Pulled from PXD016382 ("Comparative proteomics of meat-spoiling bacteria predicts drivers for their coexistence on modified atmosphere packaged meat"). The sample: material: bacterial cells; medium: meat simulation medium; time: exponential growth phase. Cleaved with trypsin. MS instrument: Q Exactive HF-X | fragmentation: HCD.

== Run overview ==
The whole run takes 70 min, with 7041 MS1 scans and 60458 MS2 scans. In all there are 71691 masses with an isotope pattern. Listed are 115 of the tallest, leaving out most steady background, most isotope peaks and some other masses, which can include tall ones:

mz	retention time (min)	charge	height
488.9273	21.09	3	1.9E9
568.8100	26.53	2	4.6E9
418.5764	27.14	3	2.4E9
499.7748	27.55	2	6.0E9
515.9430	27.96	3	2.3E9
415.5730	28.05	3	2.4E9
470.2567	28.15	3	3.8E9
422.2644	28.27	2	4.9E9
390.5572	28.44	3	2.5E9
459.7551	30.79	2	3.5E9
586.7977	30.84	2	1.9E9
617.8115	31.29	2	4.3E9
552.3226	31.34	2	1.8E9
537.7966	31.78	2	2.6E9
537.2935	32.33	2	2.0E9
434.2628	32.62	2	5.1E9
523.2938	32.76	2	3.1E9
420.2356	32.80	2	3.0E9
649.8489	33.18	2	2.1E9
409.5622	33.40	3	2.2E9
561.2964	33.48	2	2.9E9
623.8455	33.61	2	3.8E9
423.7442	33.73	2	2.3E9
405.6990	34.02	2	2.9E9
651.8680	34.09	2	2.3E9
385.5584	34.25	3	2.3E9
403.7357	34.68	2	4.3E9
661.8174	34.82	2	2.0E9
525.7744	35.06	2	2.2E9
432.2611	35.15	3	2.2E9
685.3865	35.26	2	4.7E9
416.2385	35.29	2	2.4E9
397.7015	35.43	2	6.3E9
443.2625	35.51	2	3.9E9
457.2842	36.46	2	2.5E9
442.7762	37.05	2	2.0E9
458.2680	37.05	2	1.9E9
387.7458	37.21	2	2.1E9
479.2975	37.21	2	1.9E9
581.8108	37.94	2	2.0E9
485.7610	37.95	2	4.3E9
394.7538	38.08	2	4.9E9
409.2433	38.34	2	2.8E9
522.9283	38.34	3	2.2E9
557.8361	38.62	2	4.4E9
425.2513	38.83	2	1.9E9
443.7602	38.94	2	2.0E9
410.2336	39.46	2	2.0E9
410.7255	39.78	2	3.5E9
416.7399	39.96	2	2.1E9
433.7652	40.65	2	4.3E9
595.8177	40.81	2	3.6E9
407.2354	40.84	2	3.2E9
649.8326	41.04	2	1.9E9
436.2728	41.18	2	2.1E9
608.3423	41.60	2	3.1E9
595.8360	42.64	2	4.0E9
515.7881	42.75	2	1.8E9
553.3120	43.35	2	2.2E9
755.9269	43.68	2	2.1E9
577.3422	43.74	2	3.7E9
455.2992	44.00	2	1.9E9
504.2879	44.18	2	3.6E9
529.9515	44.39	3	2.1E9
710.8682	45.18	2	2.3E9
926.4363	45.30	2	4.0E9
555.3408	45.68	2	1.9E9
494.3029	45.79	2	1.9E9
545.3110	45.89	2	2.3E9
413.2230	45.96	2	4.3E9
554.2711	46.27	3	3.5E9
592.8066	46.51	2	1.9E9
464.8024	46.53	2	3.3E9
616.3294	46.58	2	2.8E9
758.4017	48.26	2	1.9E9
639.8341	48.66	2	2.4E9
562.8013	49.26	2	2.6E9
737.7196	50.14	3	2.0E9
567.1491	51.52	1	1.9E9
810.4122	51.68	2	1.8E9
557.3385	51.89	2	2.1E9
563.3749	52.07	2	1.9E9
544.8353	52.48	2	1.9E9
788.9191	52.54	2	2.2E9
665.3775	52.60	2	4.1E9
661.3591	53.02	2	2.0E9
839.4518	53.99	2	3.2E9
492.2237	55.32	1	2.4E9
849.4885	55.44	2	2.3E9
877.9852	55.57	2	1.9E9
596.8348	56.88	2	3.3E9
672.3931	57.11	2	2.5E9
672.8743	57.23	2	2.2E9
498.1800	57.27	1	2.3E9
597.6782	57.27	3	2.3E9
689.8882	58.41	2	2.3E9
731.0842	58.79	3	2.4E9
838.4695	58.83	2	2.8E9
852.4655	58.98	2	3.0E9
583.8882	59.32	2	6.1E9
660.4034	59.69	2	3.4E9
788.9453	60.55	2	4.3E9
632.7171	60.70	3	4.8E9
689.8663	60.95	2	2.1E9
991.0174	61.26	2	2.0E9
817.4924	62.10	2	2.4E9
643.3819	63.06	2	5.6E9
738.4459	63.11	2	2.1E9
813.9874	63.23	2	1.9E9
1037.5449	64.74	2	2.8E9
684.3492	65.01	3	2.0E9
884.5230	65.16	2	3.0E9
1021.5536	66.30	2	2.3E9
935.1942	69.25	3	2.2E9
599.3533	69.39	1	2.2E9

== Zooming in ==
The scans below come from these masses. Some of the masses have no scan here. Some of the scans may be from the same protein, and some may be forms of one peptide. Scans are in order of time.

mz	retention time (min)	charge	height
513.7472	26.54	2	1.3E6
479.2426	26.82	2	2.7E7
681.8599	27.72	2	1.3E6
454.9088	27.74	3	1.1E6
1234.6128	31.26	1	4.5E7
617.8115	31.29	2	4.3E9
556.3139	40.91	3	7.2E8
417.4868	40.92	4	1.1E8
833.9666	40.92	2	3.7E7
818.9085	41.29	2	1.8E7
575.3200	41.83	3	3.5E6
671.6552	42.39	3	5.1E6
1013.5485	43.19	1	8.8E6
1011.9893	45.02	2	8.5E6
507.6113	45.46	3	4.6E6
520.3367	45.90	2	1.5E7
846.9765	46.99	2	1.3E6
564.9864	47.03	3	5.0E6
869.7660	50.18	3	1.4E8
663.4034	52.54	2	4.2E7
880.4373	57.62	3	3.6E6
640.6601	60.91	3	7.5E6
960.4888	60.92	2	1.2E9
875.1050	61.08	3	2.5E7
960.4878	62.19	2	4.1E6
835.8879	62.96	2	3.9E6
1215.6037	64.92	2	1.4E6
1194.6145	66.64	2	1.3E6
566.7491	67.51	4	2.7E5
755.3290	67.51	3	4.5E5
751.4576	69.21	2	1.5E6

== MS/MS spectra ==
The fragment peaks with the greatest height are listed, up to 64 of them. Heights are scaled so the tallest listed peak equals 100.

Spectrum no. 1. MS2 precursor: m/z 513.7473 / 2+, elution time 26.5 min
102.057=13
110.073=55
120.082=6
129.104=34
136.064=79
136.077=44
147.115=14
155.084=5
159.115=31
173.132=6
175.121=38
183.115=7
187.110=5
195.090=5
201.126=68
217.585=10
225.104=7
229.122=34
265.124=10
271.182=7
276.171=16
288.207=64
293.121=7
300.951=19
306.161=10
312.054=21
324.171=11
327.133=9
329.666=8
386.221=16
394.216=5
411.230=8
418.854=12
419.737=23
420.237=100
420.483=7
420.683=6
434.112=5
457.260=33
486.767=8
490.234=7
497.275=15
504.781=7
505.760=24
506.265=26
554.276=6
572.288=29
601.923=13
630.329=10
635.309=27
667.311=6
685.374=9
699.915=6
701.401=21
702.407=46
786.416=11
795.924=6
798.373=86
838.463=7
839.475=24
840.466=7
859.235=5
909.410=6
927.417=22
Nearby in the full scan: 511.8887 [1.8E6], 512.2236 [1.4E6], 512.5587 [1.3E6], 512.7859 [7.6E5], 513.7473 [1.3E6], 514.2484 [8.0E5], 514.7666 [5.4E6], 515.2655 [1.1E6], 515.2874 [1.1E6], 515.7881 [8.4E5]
Annotated peaks: 175.121 -> y1 +R, 276.171 -> y2 +T, 506.265 -> y4 +TE, 635.309 -> y5 +E, 798.373 -> y6 +Y, 927.417 -> y7 +E, 229.122 -> b2 +VE, 909.410 -> y7-H2O, 201.126 -> a2, 102.057 -> E immonium, 136.077 -> Y immonium
Peptide call: VEYETETR - 99%

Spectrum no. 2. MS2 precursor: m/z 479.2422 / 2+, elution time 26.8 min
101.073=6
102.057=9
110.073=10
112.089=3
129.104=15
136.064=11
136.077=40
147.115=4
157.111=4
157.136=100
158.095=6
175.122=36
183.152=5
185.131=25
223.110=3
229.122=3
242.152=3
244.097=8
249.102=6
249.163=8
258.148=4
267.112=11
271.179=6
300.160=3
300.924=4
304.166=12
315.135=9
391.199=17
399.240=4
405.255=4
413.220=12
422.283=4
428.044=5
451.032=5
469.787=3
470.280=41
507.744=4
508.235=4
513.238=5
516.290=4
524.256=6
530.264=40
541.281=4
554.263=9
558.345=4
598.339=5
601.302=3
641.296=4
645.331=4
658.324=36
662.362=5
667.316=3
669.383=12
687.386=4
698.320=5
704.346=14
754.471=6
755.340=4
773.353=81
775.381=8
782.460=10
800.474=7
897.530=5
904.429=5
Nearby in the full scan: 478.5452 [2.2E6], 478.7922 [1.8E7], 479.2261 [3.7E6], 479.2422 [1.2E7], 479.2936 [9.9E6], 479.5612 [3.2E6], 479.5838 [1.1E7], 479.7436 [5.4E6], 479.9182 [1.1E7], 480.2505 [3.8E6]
Annotated peaks: 175.122 -> y1 +R, 304.166 -> y2 +E, 530.264 -> y4 +PE, 601.302 -> y5 +A, 658.324 -> y6 +G, 773.353 -> y7 +D, 185.131 -> b2 +AI, 300.160 -> b3 +D, 157.111 -> y1-H2O, 158.095 -> y1-NH3, 513.238 -> y4-NH3, 641.296 -> y6-NH3, 755.340 -> y7-H2O, 157.136 -> a2, 229.122 -> internal ID, 244.097 -> internal DGA, 102.057 -> E immonium, 112.089 -> R-NH3 immonium
Peptide call: AIDGAPEER - 99%

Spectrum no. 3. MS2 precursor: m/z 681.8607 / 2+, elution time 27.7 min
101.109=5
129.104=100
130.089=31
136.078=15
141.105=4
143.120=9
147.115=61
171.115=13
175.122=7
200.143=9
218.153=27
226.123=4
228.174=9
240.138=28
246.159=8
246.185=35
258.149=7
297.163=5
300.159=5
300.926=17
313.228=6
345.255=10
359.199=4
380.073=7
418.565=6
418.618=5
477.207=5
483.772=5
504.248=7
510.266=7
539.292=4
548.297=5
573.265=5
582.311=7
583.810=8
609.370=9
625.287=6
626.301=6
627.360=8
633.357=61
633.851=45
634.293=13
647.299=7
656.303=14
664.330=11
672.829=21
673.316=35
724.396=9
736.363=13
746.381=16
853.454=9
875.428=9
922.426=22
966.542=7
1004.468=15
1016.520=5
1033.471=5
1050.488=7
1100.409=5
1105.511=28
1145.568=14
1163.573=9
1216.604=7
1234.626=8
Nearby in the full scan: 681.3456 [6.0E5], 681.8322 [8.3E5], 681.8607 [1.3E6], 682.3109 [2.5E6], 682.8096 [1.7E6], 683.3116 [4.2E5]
Annotated peaks: 147.115 -> y1 +K, 218.153 -> y2 +A, 510.266 -> y4 +YE, 736.363 -> y6 +PE, 922.426 -> y8 +GE, 1050.488 -> y9 +Q, 1163.573 -> y10 +L, 200.143 -> b2 +KA, 313.228 -> b3 +L, 627.360 -> b6 +QGE, 853.454 -> b8 +PE, 1016.520 -> b9 +Y, 1145.568 -> b10 +E, 1216.604 -> b11 +A, 129.104 -> y1-H2O, 130.089 -> y1-NH3, 1033.471 -> y9-NH3, 101.109 -> a1, 136.078 -> Y immonium
Peptide call: KALQGEPEYEAK - 99%

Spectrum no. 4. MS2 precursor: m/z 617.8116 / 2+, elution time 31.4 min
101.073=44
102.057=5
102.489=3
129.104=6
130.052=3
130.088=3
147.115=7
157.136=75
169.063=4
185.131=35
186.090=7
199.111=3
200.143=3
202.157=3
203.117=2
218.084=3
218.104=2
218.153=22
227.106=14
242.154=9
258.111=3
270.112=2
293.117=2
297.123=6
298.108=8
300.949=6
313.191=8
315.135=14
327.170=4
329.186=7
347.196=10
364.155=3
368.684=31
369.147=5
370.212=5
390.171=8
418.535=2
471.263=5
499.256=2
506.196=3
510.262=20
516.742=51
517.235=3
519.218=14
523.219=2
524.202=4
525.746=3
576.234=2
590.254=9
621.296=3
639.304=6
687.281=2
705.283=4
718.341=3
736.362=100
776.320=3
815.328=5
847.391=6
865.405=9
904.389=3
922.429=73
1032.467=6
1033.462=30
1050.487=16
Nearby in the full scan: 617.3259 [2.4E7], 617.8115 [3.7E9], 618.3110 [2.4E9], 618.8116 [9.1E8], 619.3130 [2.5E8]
Compared with scan 3, this peptide measures about 128.10 Da lighter. The peaks in common include scan 3's y1, y2, y4, y6, y8 and y9. Moved by the same mass: scan 3's b3 to 185.131 (b2 here), b6 to 499.256 (b5 here).
Annotated peaks: 147.115 -> y1 +K, 218.153 -> y2 +A, 347.196 -> y3 +E, 510.262 -> y4 +Y, 639.304 -> y5 +E, 736.362 -> y6 +P, 368.684 -> y6++, 865.405 -> y7 +E, 922.429 -> y8 +G, 1050.487 -> y9 +Q, 525.746 -> y9++, 185.131 -> b2 +AL, 313.191 -> b3 +Q, 370.212 -> b4 +G, 499.256 -> b5 +E, 129.104 -> y1-H2O, 130.088 -> y1-NH3, 200.143 -> y2-H2O, 329.186 -> y3-H2O, 621.296 -> y5-H2O, 718.341 -> y6-H2O, 847.391 -> y7-H2O, 1032.467 -> y9-H2O, 1033.462 -> y9-NH3, 516.742 -> y9-H2O++, 517.235 -> y9-NH3++, 157.136 -> a2, 471.263 -> a5, 186.090 -> internal QG, 199.111 -> internal EP-CO, 227.106 -> internal EP, 242.154 -> internal LQ, 293.117 -> internal EY, 297.123 -> internal QGE-H2O, 315.135 -> internal QGE, 364.155 -> internal YEA, 390.171 -> internal PEY, 519.218 -> internal EPEY, 590.254 -> internal PEYEA, 101.073 -> Q immonium, 102.057 -> E immonium
Peptide call: ALQGEPEYEAK - 99%

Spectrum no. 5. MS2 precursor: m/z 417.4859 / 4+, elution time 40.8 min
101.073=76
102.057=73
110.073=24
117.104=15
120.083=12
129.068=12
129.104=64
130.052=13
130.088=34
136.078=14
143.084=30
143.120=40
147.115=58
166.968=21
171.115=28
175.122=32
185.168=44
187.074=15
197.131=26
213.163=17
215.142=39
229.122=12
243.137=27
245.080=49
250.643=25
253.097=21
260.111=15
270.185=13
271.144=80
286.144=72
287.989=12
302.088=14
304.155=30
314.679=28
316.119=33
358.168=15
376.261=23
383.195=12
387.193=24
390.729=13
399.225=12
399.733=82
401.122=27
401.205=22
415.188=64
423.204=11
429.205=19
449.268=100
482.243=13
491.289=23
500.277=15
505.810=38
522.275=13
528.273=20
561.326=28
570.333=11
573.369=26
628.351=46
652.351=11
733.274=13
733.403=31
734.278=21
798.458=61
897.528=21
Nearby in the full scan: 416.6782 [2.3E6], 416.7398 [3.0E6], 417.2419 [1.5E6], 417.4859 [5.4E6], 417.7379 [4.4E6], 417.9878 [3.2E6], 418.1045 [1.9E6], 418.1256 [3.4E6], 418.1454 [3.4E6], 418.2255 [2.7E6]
Annotated peaks: 147.115 -> y1 +K, 376.261 -> y3 +TK, 491.289 -> y4 +D, 628.351 -> y5 +H, 314.679 -> y5++, 798.458 -> y7 +GI, 399.733 -> y7++, 897.528 -> y8 +V, 449.268 -> y8++, 505.810 -> y9++ +I, 570.333 -> y10++ +E, 171.115 -> b2 +VA, 286.144 -> b3 +D, 415.188 -> b4 +E, 528.273 -> b5 +I, 129.104 -> y1-H2O, 130.088 -> y1-NH3, 390.729 -> y7-H2O++, 561.326 -> y10-H2O++, 143.120 -> a2, 387.193 -> a4, 500.277 -> a5, 185.168 -> internal IV-CO, 187.074 -> internal AD, 213.163 -> internal IV, 215.142 -> internal EI-CO, 243.137 -> internal EI, 245.080 -> internal DE, 253.097 -> internal HD, 270.185 -> internal IVG, 316.119 -> internal ADE, 358.168 -> internal DEI, 423.204 -> internal GIHD, 429.205 -> internal ADEI, 482.243 -> internal HDTK, 102.057 -> E immonium, 110.073 -> H immonium
Peptide call: VADEIEIVGIHDTKK - 99%

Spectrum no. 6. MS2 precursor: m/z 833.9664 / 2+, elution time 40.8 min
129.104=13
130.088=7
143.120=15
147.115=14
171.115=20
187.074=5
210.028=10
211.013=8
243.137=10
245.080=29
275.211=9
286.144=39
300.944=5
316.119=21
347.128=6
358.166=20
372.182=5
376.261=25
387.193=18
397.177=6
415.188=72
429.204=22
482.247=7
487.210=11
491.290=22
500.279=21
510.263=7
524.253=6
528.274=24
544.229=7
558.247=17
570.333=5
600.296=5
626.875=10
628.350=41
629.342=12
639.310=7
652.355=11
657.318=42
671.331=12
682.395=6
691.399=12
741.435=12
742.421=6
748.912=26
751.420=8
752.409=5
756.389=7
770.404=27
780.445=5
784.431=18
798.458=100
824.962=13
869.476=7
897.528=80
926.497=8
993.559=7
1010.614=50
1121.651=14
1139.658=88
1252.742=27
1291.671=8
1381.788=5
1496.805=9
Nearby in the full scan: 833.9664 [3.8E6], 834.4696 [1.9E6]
The same neutral mass as scan 5, in a different charge state and at about the same time. The peaks in common include that scan's b5, y1, y3, y4, y5, y7, y8 and y10++.
Annotated peaks: 147.115 -> y1 +K, 275.211 -> y2 +K, 376.261 -> y3 +T, 491.290 -> y4 +D, 628.350 -> y5 +H, 741.435 -> y6 +I, 798.458 -> y7 +G, 897.528 -> y8 +V, 1010.614 -> y9 +I, 1139.658 -> y10 +E, 570.333 -> y10++, 1252.742 -> y11 +I, 626.875 -> y11++, 1381.788 -> y12 +E, 691.399 -> y12++, 1496.805 -> y13 +D, 748.912 -> y13++, 784.431 -> y14++ +A, 171.115 -> b2 +VA, 286.144 -> b3 +D, 415.188 -> b4 +E, 528.274 -> b5 +I, 657.318 -> b6 +E, 770.404 -> b7 +I, 869.476 -> b8 +V, 926.497 -> b9 +G, 1291.671 -> b12 +IHD, 129.104 -> y1-H2O, 130.088 -> y1-NH3, 780.445 -> y7-H2O, 1121.651 -> y10-H2O, 682.395 -> y12-H2O++, 397.177 -> b4-H2O, 510.263 -> b5-H2O, 639.310 -> b6-H2O, 143.120 -> a2, 387.193 -> a4, 500.279 -> a5, 824.962 -> p-H2O++, 187.074 -> internal AD, 243.137 -> internal EI, 245.080 -> internal DE, 316.119 -> internal ADE, 358.166 -> internal DEI, 372.182 -> internal EIE, 429.204 -> internal ADEI, 487.210 -> internal DEIE
Peptide call: VADEIEIVGIHDTKK - 99%

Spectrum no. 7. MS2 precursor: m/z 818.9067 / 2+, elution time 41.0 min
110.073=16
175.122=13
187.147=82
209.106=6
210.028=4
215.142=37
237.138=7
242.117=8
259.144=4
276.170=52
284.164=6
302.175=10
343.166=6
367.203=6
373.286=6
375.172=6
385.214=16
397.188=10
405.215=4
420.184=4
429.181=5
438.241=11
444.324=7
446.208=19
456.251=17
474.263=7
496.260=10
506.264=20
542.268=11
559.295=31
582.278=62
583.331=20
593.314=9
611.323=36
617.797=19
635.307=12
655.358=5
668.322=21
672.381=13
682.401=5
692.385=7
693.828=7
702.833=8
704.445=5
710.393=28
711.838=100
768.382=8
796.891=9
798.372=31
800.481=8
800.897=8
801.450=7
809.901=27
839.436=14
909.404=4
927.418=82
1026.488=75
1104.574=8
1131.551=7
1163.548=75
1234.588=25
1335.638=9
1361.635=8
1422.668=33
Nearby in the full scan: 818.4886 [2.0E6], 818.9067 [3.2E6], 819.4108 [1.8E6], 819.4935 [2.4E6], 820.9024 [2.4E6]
Compared with scan 1, this peptide measures about 610.32 Da heavier. The peaks in common include that scan's y1, y2, y4, y5, y6 and y7. Shifted by that mass: that scan's b2 to 839.436 (b8 here).
Annotated peaks: 175.122 -> y1 +R, 276.170 -> y2 +T, 405.215 -> y3 +E, 506.264 -> y4 +T, 635.307 -> y5 +E, 798.372 -> y6 +Y, 927.418 -> y7 +E, 1026.488 -> y8 +V, 1163.548 -> y9 +H, 582.278 -> y9++, 1234.588 -> y10 +A, 617.797 -> y10++, 1335.638 -> y11 +T, 668.322 -> y11++, 1422.668 -> y12 +S, 711.838 -> y12++, 768.382 -> y13++ +I, 215.142 -> b2 +TI, 302.175 -> b3 +S, 474.263 -> b5 +TA, 611.323 -> b6 +H, 710.393 -> b7 +V, 839.436 -> b8 +E, 1131.551 -> b10 +YE, 1361.635 -> b12 +TE, 259.144 -> y2-NH3, 909.404 -> y7-H2O, 702.833 -> y12-H2O++, 284.164 -> b3-H2O, 385.214 -> b4-H2O, 456.251 -> b5-H2O, 593.314 -> b6-H2O, 692.385 -> b7-H2O, 187.147 -> a2, 583.331 -> a6, 682.401 -> a7, 809.901 -> p-H2O++, 209.106 -> internal AH, 237.138 -> internal HV, 397.188 -> internal STAH, 110.073 -> H immonium
Peptide call: TISTAHVEYETETR - 99%

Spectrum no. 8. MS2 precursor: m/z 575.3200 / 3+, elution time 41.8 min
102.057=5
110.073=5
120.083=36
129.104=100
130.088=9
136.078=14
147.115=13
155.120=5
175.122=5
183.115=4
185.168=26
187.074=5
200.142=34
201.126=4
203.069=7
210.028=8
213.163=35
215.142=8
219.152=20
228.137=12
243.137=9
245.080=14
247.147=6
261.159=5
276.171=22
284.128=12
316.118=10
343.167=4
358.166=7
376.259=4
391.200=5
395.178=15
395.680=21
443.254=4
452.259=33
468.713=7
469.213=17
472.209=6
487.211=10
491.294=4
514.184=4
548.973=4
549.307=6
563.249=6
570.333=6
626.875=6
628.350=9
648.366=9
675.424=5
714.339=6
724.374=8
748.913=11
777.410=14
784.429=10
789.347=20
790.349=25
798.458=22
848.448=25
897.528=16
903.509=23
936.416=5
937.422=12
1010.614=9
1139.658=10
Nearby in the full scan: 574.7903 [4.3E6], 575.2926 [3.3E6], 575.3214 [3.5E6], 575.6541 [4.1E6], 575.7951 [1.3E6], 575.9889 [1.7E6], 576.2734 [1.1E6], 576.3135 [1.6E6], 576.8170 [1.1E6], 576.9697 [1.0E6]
Against scan 6, the neutral mass is about 57.02 Da heavier. Recurring here: that scan's y7, y8, y9, y10, y10++, y11++, y13++ and y14++. Moved by the same mass: that scan's b2 to 228.137, b3 to 343.167, b4 to 472.209, b6 to 714.339.
Annotated peaks: 147.115 -> y1 +K, 376.259 -> y3 +TK, 491.294 -> y4 +D, 628.350 -> y5 +H, 798.458 -> y7 +GI, 897.528 -> y8 +V, 1010.614 -> y9 +I, 1139.658 -> y10 +E, 570.333 -> y10++, 626.875 -> y11++ +I, 748.913 -> y13++ +DE, 784.429 -> y14++ +A, 228.137 -> b2 +[+57.0215]-VA, 343.167 -> b3 +D, 472.209 -> b4 +E, 714.339 -> b6 +IE, 130.088 -> y1-NH3, 129.104 -> a1, 200.142 -> a2, 316.118 -> internal ADE, 358.166 -> internal DEI, 487.211 -> internal DEIE, 102.057 -> E immonium, 110.073 -> H immonium
Peptide call: [+57.0215]-VADEIEIVGIHDTKK - 80%

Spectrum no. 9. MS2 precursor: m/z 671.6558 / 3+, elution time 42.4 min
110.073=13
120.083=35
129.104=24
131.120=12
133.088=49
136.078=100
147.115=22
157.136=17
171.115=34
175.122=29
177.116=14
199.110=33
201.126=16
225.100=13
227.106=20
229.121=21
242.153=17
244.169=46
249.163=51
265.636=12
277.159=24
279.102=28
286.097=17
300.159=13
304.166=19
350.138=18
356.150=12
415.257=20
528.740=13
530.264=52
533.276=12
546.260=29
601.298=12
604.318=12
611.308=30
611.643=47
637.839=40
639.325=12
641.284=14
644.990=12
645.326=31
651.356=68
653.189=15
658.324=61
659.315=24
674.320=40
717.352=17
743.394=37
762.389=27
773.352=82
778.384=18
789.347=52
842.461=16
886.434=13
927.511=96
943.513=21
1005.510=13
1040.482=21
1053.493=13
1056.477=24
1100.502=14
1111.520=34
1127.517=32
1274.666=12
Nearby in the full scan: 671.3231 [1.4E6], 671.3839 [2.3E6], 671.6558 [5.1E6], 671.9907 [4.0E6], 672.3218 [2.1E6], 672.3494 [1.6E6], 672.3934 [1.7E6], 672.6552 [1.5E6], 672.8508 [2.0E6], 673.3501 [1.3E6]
Annotated peaks: nothing assigned
Peptide call: unidentified

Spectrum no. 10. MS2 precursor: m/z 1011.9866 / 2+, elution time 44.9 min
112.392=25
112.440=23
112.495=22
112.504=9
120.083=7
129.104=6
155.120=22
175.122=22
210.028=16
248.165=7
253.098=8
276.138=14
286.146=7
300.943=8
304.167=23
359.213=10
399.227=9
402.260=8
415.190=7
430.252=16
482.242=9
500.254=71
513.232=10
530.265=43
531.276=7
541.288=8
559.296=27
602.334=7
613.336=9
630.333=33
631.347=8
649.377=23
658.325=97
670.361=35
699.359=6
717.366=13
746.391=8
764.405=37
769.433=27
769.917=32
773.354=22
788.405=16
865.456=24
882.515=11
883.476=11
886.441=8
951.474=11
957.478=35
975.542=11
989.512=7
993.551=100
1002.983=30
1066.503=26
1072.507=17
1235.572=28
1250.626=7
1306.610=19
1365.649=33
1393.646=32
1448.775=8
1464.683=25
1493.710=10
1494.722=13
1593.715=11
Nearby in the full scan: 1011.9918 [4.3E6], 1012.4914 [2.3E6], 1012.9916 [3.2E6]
Against scan 2, this peptide measures about 1065.49 Da heavier. The peaks in common include that scan's y1, y2, y4, y6 and y7. Moved by the same mass: that scan's b2 to 1250.626 (b12 here), b3 to 1365.649 (b13 here).
Annotated peaks: 175.122 -> y1 +R, 304.167 -> y2 +E, 530.265 -> y4 +PE, 658.325 -> y6 +GA, 773.354 -> y7 +D, 886.441 -> y8 +I, 957.478 -> y9 +A, 1072.507 -> y10 +D, 1235.572 -> y11 +Y, 1306.610 -> y12 +A, 1393.646 -> y13 +S, 1464.683 -> y14 +A, 1593.715 -> y15 +E, 155.120 -> b1 +[+26.0157]-K, 359.213 -> b3 +GF, 430.252 -> b4 +A, 559.296 -> b5 +E, 630.333 -> b6 +A, 717.366 -> b7 +S, 788.405 -> b8 +A, 951.474 -> b9 +Y, 1066.503 -> b10 +D, 1250.626 -> b12 +AI, 1365.649 -> b13 +D, 1493.710 -> b15 +GA, 541.288 -> b5-H2O, 699.359 -> b7-H2O, 1002.983 -> p-H2O++, 276.138 -> internal GFA, 286.146 -> internal IDG, 415.190 -> internal DAID, 120.083 -> F immonium, 1494.722 -> b15 iso1
Peptide call: [+26.0157]-KGFAEASAYDAIDGAPEER - 80%

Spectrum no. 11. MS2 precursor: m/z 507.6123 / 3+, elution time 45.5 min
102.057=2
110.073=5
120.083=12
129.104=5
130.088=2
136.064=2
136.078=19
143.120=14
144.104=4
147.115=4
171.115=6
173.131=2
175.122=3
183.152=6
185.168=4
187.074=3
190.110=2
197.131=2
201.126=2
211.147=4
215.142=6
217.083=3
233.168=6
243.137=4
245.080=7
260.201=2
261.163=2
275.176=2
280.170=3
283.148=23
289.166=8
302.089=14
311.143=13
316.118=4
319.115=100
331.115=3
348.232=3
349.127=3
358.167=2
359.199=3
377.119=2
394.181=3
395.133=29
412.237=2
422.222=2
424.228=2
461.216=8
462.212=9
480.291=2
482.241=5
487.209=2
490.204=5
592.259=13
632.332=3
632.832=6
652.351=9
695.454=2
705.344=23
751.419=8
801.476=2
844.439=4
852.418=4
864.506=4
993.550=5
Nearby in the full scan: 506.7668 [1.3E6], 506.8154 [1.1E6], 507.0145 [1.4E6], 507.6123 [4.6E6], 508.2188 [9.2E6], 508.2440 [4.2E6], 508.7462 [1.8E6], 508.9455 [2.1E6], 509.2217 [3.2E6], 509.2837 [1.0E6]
Annotated peaks: 147.115 -> y1 +K, 482.241 -> y4 +HD[-18.0106]T, 652.351 -> y6 +GI, 751.419 -> y7 +V, 864.506 -> y8 +I, 993.550 -> y9 +E, 171.115 -> b2 +VA, 129.104 -> y1-H2O, 130.088 -> y1-NH3, 289.166 -> y5-H2O++, 143.120 -> a2, 102.057 -> E immonium, 110.073 -> H immonium
Peptide call: VADEIEIVGIHD[-18.0106]TK - 20% / VADEIEIVGIHDT[-18.0106]K - 15%

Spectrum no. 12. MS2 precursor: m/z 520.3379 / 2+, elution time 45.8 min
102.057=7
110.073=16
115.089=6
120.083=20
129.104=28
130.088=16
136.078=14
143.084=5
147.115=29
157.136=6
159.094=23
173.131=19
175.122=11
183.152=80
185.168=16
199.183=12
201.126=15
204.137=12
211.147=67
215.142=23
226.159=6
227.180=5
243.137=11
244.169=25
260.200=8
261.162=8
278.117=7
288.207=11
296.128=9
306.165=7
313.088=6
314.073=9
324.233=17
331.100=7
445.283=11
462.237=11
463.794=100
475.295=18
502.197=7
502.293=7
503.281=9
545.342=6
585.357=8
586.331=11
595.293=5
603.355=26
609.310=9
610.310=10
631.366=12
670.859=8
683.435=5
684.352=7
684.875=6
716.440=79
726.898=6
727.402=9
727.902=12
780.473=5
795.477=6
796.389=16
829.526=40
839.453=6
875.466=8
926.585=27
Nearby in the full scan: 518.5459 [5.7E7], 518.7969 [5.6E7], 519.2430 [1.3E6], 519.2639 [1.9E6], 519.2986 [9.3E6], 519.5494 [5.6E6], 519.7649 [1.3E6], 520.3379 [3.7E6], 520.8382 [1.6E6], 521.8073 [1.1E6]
Annotated peaks: 147.115 -> y1 +K, 260.200 -> y2 +L, 475.295 -> y5 +GSA, 603.355 -> y6 +Q, 716.440 -> y7 +I, 829.526 -> y8 +I, 926.585 -> y9 +P, 463.794 -> y9++, 211.147 -> b2 +IP, 324.233 -> b3 +I, 780.473 -> b8, 129.104 -> y1-H2O, 130.088 -> y1-NH3, 586.331 -> y6-NH3, 183.152 -> a2, 199.183 -> internal II-CO, 227.180 -> internal II
Peptide call: IPIIQGSALK - 99%

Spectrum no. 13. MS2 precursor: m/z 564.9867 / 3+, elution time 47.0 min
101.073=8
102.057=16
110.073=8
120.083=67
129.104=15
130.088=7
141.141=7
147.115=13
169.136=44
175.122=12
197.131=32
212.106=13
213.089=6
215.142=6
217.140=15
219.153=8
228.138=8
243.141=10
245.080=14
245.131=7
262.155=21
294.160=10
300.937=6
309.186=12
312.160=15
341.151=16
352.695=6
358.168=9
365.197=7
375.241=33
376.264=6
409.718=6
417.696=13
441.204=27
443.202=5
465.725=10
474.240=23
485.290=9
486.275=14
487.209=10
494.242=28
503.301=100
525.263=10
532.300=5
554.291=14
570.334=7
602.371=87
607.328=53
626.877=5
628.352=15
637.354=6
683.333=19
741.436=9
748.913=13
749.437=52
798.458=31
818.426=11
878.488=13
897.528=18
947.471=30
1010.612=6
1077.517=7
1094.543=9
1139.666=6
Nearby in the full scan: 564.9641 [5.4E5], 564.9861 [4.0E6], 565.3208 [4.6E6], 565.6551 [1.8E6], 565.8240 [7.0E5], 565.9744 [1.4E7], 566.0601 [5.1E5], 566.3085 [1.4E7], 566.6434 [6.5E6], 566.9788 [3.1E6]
Relative to scan 6, this peptide measures about 26.02 Da heavier. Recurring here: scan 6's y6, y7, y8, y9, y10, y10++, y11++ and y13++. Shifted by that mass: that scan's b2 to 197.131, b3 to 312.160, b4 to 441.204, b5 to 554.291, b6 to 683.333.
Annotated peaks: 147.115 -> y1 +K, 376.264 -> y3 +TK, 628.352 -> y5 +HD, 741.436 -> y6 +I, 798.458 -> y7 +G, 897.528 -> y8 +V, 1010.612 -> y9 +I, 1139.666 -> y10 +E, 570.334 -> y10++, 626.877 -> y11++ +I, 748.913 -> y13++ +DE, 197.131 -> b2 +[+26.0157]-VA, 312.160 -> b3 +D, 441.204 -> b4 +E, 554.291 -> b5 +I, 683.333 -> b6 +E, 129.104 -> y1-H2O, 130.088 -> y1-NH3, 169.136 -> a2, 358.168 -> internal DEI, 487.209 -> internal DEIE, 102.057 -> E immonium, 110.073 -> H immonium
Peptide call: [+26.0157]-VADEIEIVGIHDTKK - 85%

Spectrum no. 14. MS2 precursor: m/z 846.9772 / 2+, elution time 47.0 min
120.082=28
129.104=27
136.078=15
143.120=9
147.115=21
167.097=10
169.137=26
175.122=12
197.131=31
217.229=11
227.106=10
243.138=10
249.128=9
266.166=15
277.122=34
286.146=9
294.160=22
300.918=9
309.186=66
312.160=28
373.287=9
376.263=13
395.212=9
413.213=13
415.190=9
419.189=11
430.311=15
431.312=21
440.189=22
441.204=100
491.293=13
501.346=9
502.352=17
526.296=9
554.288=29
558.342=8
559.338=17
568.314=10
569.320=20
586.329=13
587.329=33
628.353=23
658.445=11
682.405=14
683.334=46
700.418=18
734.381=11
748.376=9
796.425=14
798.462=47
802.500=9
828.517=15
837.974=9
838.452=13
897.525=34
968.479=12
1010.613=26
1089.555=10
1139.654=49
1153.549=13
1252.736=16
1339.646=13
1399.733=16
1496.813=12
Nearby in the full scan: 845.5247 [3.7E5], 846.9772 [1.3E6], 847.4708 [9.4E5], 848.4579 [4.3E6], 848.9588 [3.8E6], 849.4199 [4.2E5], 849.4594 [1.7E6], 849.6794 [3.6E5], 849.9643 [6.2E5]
Same neutral mass as scan 13, at another charge and at about the same time. Shared peaks include scan 13's b6, y1, y3, y5, y7, y8, y9 and y10.
Annotated peaks: 147.115 -> y1 +K, 376.263 -> y3 +TK, 491.293 -> y4 +D, 628.353 -> y5 +H, 798.462 -> y7 +GI, 897.525 -> y8 +V, 1010.613 -> y9 +I, 1139.654 -> y10 +E, 1252.736 -> y11 +I, 1496.813 -> y13 +DE, 197.131 -> b2 +[+26.0157]-VA, 312.160 -> b3 +D, 441.204 -> b4 +E, 554.288 -> b5 +I, 683.334 -> b6 +E, 796.425 -> b7 +I, 129.104 -> y1-H2O, 169.137 -> a2, 526.296 -> a5, 837.974 -> p-H2O++, 838.452 -> p-NH3++, 243.138 -> internal EI
Peptide call: [+26.0157]-VADEIEIVGIHDTKK - 90%

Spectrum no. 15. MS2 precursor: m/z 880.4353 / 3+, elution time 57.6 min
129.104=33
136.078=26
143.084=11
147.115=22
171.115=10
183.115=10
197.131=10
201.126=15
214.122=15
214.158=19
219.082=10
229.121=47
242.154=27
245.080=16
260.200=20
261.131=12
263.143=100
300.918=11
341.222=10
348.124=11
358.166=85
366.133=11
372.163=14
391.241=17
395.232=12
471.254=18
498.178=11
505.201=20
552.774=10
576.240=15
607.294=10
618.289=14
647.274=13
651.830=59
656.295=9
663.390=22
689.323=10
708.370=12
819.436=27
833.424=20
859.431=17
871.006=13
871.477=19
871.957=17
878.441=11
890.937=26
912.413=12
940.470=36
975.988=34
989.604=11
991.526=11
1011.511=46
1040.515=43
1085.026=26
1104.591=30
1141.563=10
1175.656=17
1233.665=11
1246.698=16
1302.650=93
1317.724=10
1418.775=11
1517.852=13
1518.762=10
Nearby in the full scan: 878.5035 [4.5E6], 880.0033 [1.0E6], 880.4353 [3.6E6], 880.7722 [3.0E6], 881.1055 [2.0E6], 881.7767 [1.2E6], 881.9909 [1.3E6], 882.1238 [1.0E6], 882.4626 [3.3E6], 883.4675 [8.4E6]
Annotated peaks: 263.143 -> y2 +PF, 391.241 -> y3 +K, 878.441 -> y7, 552.774 -> y9++ +PE, 1302.650 -> y11 +PT, 651.830 -> y11++, 708.370 -> y12++ +I, 833.424 -> y14++ +SY, 890.937 -> y15++ +D, 940.470 -> y16++ +V, 975.988 -> y17++ +A, 1011.511 -> y18++ +A, 1085.026 -> y19++ +M[+15.9949], 1141.563 -> y20++ +L, 229.121 -> b2 +ID, 358.166 -> b3 +E, 471.254 -> b4 +L, 618.289 -> b5 +M[+15.9949], 689.323 -> b6 +A, 859.431 -> b8 +AV, 201.126 -> a2, 143.084 -> internal AA, 171.115 -> internal AV, 219.082 -> internal M[+15.9949]A, 242.154 -> internal AAV, 245.080 -> internal DE, 261.131 -> internal LM[+15.9949], 348.124 -> internal DSY-H2O, 366.133 -> internal DSY, 505.201 -> internal DELM[+15.9949], 136.078 -> Y immonium
Peptide call: IDELM[+15.9949]AAVDSYIPTPERDTDKPF - 99%

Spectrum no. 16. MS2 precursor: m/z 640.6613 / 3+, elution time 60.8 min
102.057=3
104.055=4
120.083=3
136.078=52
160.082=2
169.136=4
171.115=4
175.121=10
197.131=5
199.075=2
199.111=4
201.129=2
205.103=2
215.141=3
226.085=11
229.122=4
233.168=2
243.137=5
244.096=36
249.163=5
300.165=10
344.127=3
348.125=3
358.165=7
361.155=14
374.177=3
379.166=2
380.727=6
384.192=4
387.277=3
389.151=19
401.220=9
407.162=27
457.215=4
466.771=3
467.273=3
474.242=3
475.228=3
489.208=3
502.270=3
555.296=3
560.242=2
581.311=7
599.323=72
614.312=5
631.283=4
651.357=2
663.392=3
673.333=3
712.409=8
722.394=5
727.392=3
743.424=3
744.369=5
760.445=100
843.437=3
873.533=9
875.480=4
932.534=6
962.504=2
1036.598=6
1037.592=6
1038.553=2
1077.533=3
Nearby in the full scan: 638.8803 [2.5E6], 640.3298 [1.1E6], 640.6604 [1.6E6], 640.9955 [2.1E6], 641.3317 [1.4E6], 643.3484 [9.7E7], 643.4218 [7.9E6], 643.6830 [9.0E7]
Annotated peaks: 175.121 -> y1 +R, 401.220 -> y3 +PE, 502.270 -> y4 +T, 599.323 -> y5 +P, 300.165 -> y5++, 712.409 -> y6 +I, 875.480 -> y7 +Y, 962.504 -> y8 +S, 1077.533 -> y9 +D, 229.122 -> b2 +ID, 358.165 -> b3 +E, 673.333 -> b6 +LMA, 744.369 -> b7 +A, 843.437 -> b8 +V, 384.192 -> y3-NH3, 581.311 -> y5-H2O, 201.129 -> a2, 374.177 -> internal ELM, 489.208 -> internal DELM, 102.057 -> E immonium, 104.055 -> M immonium, 136.078 -> Y immonium
Peptide call: IDELMAAVDSYIPTPER - 99%

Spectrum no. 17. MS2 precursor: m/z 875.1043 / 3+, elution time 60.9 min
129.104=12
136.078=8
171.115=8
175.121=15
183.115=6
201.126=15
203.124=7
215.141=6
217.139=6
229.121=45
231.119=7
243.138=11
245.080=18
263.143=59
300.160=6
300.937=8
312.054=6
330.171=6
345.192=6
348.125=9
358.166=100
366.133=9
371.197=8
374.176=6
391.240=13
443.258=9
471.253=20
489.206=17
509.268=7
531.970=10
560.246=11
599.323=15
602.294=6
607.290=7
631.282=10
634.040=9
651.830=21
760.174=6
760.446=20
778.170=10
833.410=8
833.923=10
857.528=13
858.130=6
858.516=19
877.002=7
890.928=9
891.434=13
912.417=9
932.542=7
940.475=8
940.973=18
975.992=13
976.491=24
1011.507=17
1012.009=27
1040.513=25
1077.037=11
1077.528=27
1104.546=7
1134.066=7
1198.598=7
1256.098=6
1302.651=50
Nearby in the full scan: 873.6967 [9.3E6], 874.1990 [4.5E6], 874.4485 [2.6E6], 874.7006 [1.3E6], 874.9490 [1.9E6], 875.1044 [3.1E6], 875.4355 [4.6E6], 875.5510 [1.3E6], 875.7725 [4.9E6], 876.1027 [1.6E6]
Relative to scan 15, the neutral mass is about 15.99 Da lighter. The peaks in common include that scan's y2, y3, y11, y11++, y15++, y16++, y17++ and y18++. Shifted by that mass, divided by the ion's charge: that scan's b5 to 602.294, y19++ to 1077.037.
Annotated peaks: 263.143 -> y2 +PF, 391.240 -> y3 +K, 1104.546 -> y9, 1302.651 -> y11 +PT, 651.830 -> y11++, 890.928 -> y15++, 940.475 -> y16++ +V, 975.992 -> y17++ +A, 1011.507 -> y18++ +A, 1077.037 -> y19++ +M, 229.121 -> b2 +ID, 358.166 -> b3 +E, 471.253 -> b4 +L, 602.294 -> b5 +M, 201.126 -> a2, 330.171 -> a3, 443.258 -> a4, 171.115 -> internal AV, 215.141 -> internal EL-CO, 243.138 -> internal EL, 245.080 -> internal DE, 348.125 -> internal DSY-H2O, 366.133 -> internal DSY, 489.206 -> internal DELM, 136.078 -> Y immonium, 891.434 -> y15++ iso1, 976.491 -> y17++ iso1, 1012.009 -> y18++ iso1
Peptide call: IDELMAAVDSYIPTPERDTDKPF - 99%

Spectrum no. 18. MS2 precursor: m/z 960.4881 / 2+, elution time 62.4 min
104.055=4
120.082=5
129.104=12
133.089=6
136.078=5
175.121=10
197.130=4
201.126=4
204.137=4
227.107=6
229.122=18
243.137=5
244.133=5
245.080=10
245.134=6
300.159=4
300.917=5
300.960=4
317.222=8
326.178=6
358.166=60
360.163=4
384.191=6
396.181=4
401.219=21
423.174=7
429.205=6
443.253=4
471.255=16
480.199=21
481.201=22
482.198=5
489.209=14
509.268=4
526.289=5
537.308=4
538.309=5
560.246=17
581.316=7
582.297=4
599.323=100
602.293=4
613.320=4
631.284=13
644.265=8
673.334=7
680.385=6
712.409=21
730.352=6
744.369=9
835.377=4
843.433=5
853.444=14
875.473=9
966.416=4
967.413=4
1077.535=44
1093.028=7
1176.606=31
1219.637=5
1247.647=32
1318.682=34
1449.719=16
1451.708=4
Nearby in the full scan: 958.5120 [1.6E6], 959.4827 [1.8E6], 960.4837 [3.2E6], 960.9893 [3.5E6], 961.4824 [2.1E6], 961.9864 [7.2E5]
The same neutral mass as scan 16, at another charge, but 2 min later. Shared peaks include scan 16's b7, b8, y1, y3, y5, y6, y7 and y9.
Annotated peaks: 175.121 -> y1 +R, 401.219 -> y3 +PE, 599.323 -> y5 +PT, 712.409 -> y6 +I, 875.473 -> y7 +Y, 1077.535 -> y9 +DS, 1176.606 -> y10 +V, 1247.647 -> y11 +A, 1318.682 -> y12 +A, 1449.719 -> y13 +M, 229.122 -> b2 +ID, 358.166 -> b3 +E, 471.255 -> b4 +L, 602.293 -> b5 +M, 673.334 -> b6 +A, 744.369 -> b7 +A, 843.433 -> b8 +V, 384.191 -> y3-NH3, 581.316 -> y5-H2O, 582.297 -> y5-NH3, 201.126 -> a2, 443.253 -> a4, 227.107 -> internal PE, 243.137 -> internal EL, 245.080 -> internal DE, 245.134 -> internal LM, 489.209 -> internal DELM, 104.055 -> M immonium, 136.078 -> Y immonium
Peptide call: IDELMAAVDSYIPTPER - 99%

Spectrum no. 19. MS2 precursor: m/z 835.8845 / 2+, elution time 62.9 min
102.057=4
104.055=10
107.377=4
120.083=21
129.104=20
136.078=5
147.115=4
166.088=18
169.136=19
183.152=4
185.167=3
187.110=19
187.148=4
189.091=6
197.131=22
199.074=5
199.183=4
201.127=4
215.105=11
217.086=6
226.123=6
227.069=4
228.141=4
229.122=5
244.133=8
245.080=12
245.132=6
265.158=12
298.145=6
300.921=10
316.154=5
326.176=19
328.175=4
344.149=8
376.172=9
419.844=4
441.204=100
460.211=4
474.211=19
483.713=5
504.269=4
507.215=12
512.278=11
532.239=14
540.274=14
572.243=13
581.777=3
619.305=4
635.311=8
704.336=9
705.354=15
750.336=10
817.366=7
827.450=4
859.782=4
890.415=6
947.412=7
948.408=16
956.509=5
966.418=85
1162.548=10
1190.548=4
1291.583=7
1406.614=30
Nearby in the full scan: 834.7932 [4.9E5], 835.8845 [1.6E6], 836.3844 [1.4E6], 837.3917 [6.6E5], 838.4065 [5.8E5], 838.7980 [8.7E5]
Annotated peaks: 166.088 -> y1 +F, 265.158 -> y2 +V, 705.354 -> y6, 217.086 -> b2 +DT, 460.211 -> b4 +DK, 704.336 -> b6 +PF, 966.418 -> b8 +MM, 483.713 -> b8++, 532.239 -> b9++ +P, 1162.548 -> b10 +V, 581.777 -> b10++, 1291.583 -> b11 +E, 1406.614 -> b12 +D, 199.074 -> b2-H2O, 817.366 -> b7-H2O, 948.408 -> b8-H2O, 189.091 -> a2, 326.176 -> internal PVE, 328.175 -> internal MPV, 344.149 -> internal VED, 376.172 -> internal PFM, 441.204 -> internal PVED, 504.269 -> internal KPFM, 507.215 -> internal PFMM, 540.274 -> internal PVEDV, 102.057 -> E immonium, 104.055 -> M immonium, 120.083 -> F immonium
Peptide call: DTDKPFMMPVEDVF - 99%

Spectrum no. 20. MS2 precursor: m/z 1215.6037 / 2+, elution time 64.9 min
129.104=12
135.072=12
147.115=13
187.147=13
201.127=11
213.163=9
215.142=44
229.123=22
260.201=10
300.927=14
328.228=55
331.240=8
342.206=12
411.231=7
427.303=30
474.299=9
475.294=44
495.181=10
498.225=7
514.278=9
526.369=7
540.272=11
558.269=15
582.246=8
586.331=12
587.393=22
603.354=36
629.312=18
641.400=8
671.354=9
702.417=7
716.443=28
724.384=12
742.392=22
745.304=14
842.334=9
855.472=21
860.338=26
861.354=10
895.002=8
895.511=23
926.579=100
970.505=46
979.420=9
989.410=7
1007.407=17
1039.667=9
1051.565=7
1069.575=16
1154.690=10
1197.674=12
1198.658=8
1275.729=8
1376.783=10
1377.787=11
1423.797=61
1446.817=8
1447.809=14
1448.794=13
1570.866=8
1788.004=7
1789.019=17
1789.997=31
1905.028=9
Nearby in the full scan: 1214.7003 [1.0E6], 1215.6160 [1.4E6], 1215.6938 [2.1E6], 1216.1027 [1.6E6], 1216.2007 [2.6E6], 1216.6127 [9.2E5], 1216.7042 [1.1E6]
Compared with scan 12, the neutral mass is about 1390.53 Da heavier. The peaks in common include that scan's y1, y2, y5, y6, y7 and y9.
Annotated peaks: 147.115 -> y1 +K, 260.201 -> y2 +L, 331.240 -> y3 +A, 475.294 -> y5 +GS, 603.354 -> y6 +Q, 716.443 -> y7 +I, 926.579 -> y9 +PI, 1039.667 -> y10 +I, 1154.690 -> y11 +D, 1423.797 -> y14 +PGD, 1570.866 -> y15 +F, 229.123 -> b2 +DL, 342.206 -> b3 +L, 582.246 -> b5 +SE[+23.9581], 745.304 -> b6 +Y, 860.338 -> b7 +D, 1007.407 -> b8 +F, 129.104 -> y1-H2O, 586.331 -> y6-NH3, 411.231 -> b4-H2O, 842.334 -> b7-H2O, 201.127 -> a2, 498.225 -> internal PGDDI
Peptide call: DLLSEYDFPGDDIPIIQGSALK + an aluminium ion in place of three protons (+23.958 Da) (site open) - 90%

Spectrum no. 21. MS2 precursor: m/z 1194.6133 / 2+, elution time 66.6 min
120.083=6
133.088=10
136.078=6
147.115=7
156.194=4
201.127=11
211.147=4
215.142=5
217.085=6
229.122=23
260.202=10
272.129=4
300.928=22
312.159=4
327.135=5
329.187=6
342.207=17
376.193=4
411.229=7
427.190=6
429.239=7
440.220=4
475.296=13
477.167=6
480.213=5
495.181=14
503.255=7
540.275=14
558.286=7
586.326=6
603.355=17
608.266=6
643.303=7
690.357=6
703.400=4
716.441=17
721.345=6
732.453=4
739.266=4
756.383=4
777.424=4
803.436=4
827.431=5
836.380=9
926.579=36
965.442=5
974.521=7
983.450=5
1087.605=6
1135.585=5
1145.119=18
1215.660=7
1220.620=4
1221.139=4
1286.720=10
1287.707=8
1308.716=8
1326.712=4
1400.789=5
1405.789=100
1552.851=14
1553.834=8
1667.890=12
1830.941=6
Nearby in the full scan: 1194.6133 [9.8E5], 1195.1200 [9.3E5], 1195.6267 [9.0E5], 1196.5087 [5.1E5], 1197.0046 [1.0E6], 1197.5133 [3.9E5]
Annotated peaks: 147.115 -> y1 +K, 260.202 -> y2 +L, 475.296 -> y5 +GSA, 603.355 -> y6 +Q, 716.441 -> y7 +I, 926.579 -> y9 +PI, 1405.789 -> y14, 703.400 -> y14++, 1552.851 -> y15 +F, 1667.890 -> y16 +D, 1830.941 -> y17 +Y, 229.122 -> b2 +DL, 342.207 -> b3 +L, 429.239 -> b4 +S, 558.286 -> b5 +E, 721.345 -> b6 +Y, 836.380 -> b7 +D, 983.450 -> b8 +F, 586.326 -> y6-NH3, 411.229 -> b4-H2O, 540.275 -> b5-H2O, 965.442 -> b8-H2O, 201.127 -> a2, 211.147 -> internal IP, 217.085 -> internal SE, 329.187 -> internal GSAL, 480.213 -> internal PGD[-18.0106]DI, 495.181 -> internal SEYD, 120.083 -> F immonium, 136.078 -> Y immonium
Peptide call: DLLSEYDFPGD[-18.0106]DIPIIQGSALK - 45% / DLLSEYDFPGDD[-18.0106]IPIIQGSALK - 45%

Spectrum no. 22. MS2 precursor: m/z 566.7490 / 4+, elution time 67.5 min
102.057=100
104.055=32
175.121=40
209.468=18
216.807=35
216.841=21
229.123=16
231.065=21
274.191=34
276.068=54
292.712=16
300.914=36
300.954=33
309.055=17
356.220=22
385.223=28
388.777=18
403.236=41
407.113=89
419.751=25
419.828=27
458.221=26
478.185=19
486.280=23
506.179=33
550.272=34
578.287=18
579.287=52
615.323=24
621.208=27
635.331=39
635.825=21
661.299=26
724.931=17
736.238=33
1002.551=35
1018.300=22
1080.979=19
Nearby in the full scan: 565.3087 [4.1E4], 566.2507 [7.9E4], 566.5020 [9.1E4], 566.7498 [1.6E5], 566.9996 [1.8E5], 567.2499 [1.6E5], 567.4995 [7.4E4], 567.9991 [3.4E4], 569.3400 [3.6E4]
Annotated peaks: 175.121 -> y1 +R, 274.191 -> y2 +V, 403.236 -> y3 +E, 550.272 -> y4 +M[+15.9949], 458.221 -> y7++ +LVE[+23.9581], 579.287 -> y9++ +LE, 635.825 -> y10++ +L, 276.068 -> b2 +C[+57.0215]D, 407.113 -> b3 +M, 506.179 -> b4 +V, 621.208 -> b5 +D, 736.238 -> b6 +D, 385.223 -> y3-H2O, 478.185 -> a4, 229.123 -> internal EV, 231.065 -> internal DD, 356.220 -> internal ELL, 102.057 -> E immonium, 104.055 -> M immonium
Peptide call: C[+57.0215]DMVDDEELLELVEM[+15.9949]EVR with an aluminium ion in place of three protons (+23.958 Da) (unlocalised) - 90%

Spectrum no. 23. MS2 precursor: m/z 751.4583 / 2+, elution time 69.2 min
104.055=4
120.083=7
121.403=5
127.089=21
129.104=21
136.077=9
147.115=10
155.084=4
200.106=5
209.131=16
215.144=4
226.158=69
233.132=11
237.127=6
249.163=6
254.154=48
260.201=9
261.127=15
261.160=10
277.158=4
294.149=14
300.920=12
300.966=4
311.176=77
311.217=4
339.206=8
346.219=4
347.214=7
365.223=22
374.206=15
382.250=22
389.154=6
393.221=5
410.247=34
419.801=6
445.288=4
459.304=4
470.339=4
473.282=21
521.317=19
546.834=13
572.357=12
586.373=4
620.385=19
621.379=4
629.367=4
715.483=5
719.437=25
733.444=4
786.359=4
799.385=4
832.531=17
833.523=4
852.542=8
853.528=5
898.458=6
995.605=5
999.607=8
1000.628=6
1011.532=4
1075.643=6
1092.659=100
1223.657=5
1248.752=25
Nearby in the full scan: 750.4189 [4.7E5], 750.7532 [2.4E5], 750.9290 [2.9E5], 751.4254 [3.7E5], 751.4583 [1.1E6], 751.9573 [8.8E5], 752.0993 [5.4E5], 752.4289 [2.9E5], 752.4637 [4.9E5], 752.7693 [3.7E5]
Annotated peaks: 147.115 -> y1 +K, 261.160 -> y2 +N, 521.317 -> y4 +FL, 620.385 -> y5 +V, 995.605 -> y8 +YIV, 1092.659 -> y9 +P, 546.834 -> y9++, 1248.752 -> y11 +GV, 155.084 -> b1 +[+26.0157]-Q, 254.154 -> b2 +V, 311.176 -> b3 +G, 410.247 -> b4 +V, 129.104 -> y1-H2O, 1075.643 -> y9-NH3, 237.127 -> b2-NH3, 294.149 -> b3-NH3, 393.221 -> b4-NH3, 127.089 -> a1, 226.158 -> a2, 382.250 -> a4, 233.132 -> internal PY-CO, 249.163 -> internal YI-CO, 261.127 -> internal PY, 277.158 -> internal YI, 346.219 -> internal VVF, 459.304 -> internal IVVF, 473.282 -> internal VPYI, 120.083 -> F immonium, 136.077 -> Y immonium
Peptide call: [+26.0157]-QVGVPYIVVFLNK - 90%

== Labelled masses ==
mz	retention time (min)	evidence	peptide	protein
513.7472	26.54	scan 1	VEYETETR	tuf
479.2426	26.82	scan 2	AIDGAPEER	tuf
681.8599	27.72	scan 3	KALQGEPEYEAK	tuf
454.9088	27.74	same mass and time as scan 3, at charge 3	KALQGEPEYEAK	tuf
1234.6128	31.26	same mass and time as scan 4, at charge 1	ALQGEPEYEAK	tuf
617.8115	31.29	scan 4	ALQGEPEYEAK	tuf
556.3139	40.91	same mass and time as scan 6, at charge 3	VADEIEIVGIHDTKK	tuf
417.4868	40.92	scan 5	VADEIEIVGIHDTKK	tuf
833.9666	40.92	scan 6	VADEIEIVGIHDTKK	tuf
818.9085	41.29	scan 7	TISTAHVEYETETR	tuf
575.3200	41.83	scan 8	[+57.0215]-VADEIEIVGIHDTKK (uncertain)	tuf, if the peptide is right
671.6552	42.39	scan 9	unknown	-
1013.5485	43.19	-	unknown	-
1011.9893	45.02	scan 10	[+26.0157]-KGFAEASAYDAIDGAPEER (uncertain)	tuf, if the peptide is right
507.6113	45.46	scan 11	VADEIEIVGIHD[-18.0106]TK (only a guess)	tuf, if the peptide is right
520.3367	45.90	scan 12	IPIIQGSALK	tuf
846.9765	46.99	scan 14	[+26.0157]-VADEIEIVGIHDTKK	tuf
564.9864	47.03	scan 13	[+26.0157]-VADEIEIVGIHDTKK	tuf
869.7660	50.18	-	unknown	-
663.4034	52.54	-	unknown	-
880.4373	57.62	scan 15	IDELM[+15.9949]AAVDSYIPTPERDTDKPF	tuf
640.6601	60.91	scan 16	IDELMAAVDSYIPTPER	tuf
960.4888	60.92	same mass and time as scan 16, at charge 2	IDELMAAVDSYIPTPER	tuf
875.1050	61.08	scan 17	IDELMAAVDSYIPTPERDTDKPF	tuf
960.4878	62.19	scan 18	IDELMAAVDSYIPTPER	tuf
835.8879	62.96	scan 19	DTDKPFMMPVEDVF	tuf
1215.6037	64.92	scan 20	DLLSEYDFPGDDIPIIQGSALK, carrying an aluminium ion in place of three protons (+23.958 Da) at an undetermined site	tuf
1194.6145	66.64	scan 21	DLLSEYDFPGD[-18.0106]DIPIIQGSALK (site uncertain)	tuf
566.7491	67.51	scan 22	C[+57.0215]DMVDDEELLELVEM[+15.9949]EVR with an aluminium ion in place of three protons (+23.958 Da); the site is not settled	tuf
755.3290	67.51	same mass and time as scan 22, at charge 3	C[+57.0215]DMVDDEELLELVEM[+15.9949]EVR plus an aluminium ion in place of three protons (+23.958 Da), site not determined	tuf
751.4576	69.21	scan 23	[+26.0157]-QVGVPYIVVFLNK	tuf

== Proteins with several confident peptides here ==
- Scans 1, 2, 3, 4, 5, 6, 7, 12, 13, 14, 15, 16, 17, 18, 19, 20, 21, 22 and 23: 13 peptides of Elongation factor Tu (tuf, A0A1D2KGU1). These scans cover residues 49-57, 62-75, 125-219 and 239-253 of its 394 residues. Scans 8, 10 and 11 may belong here too.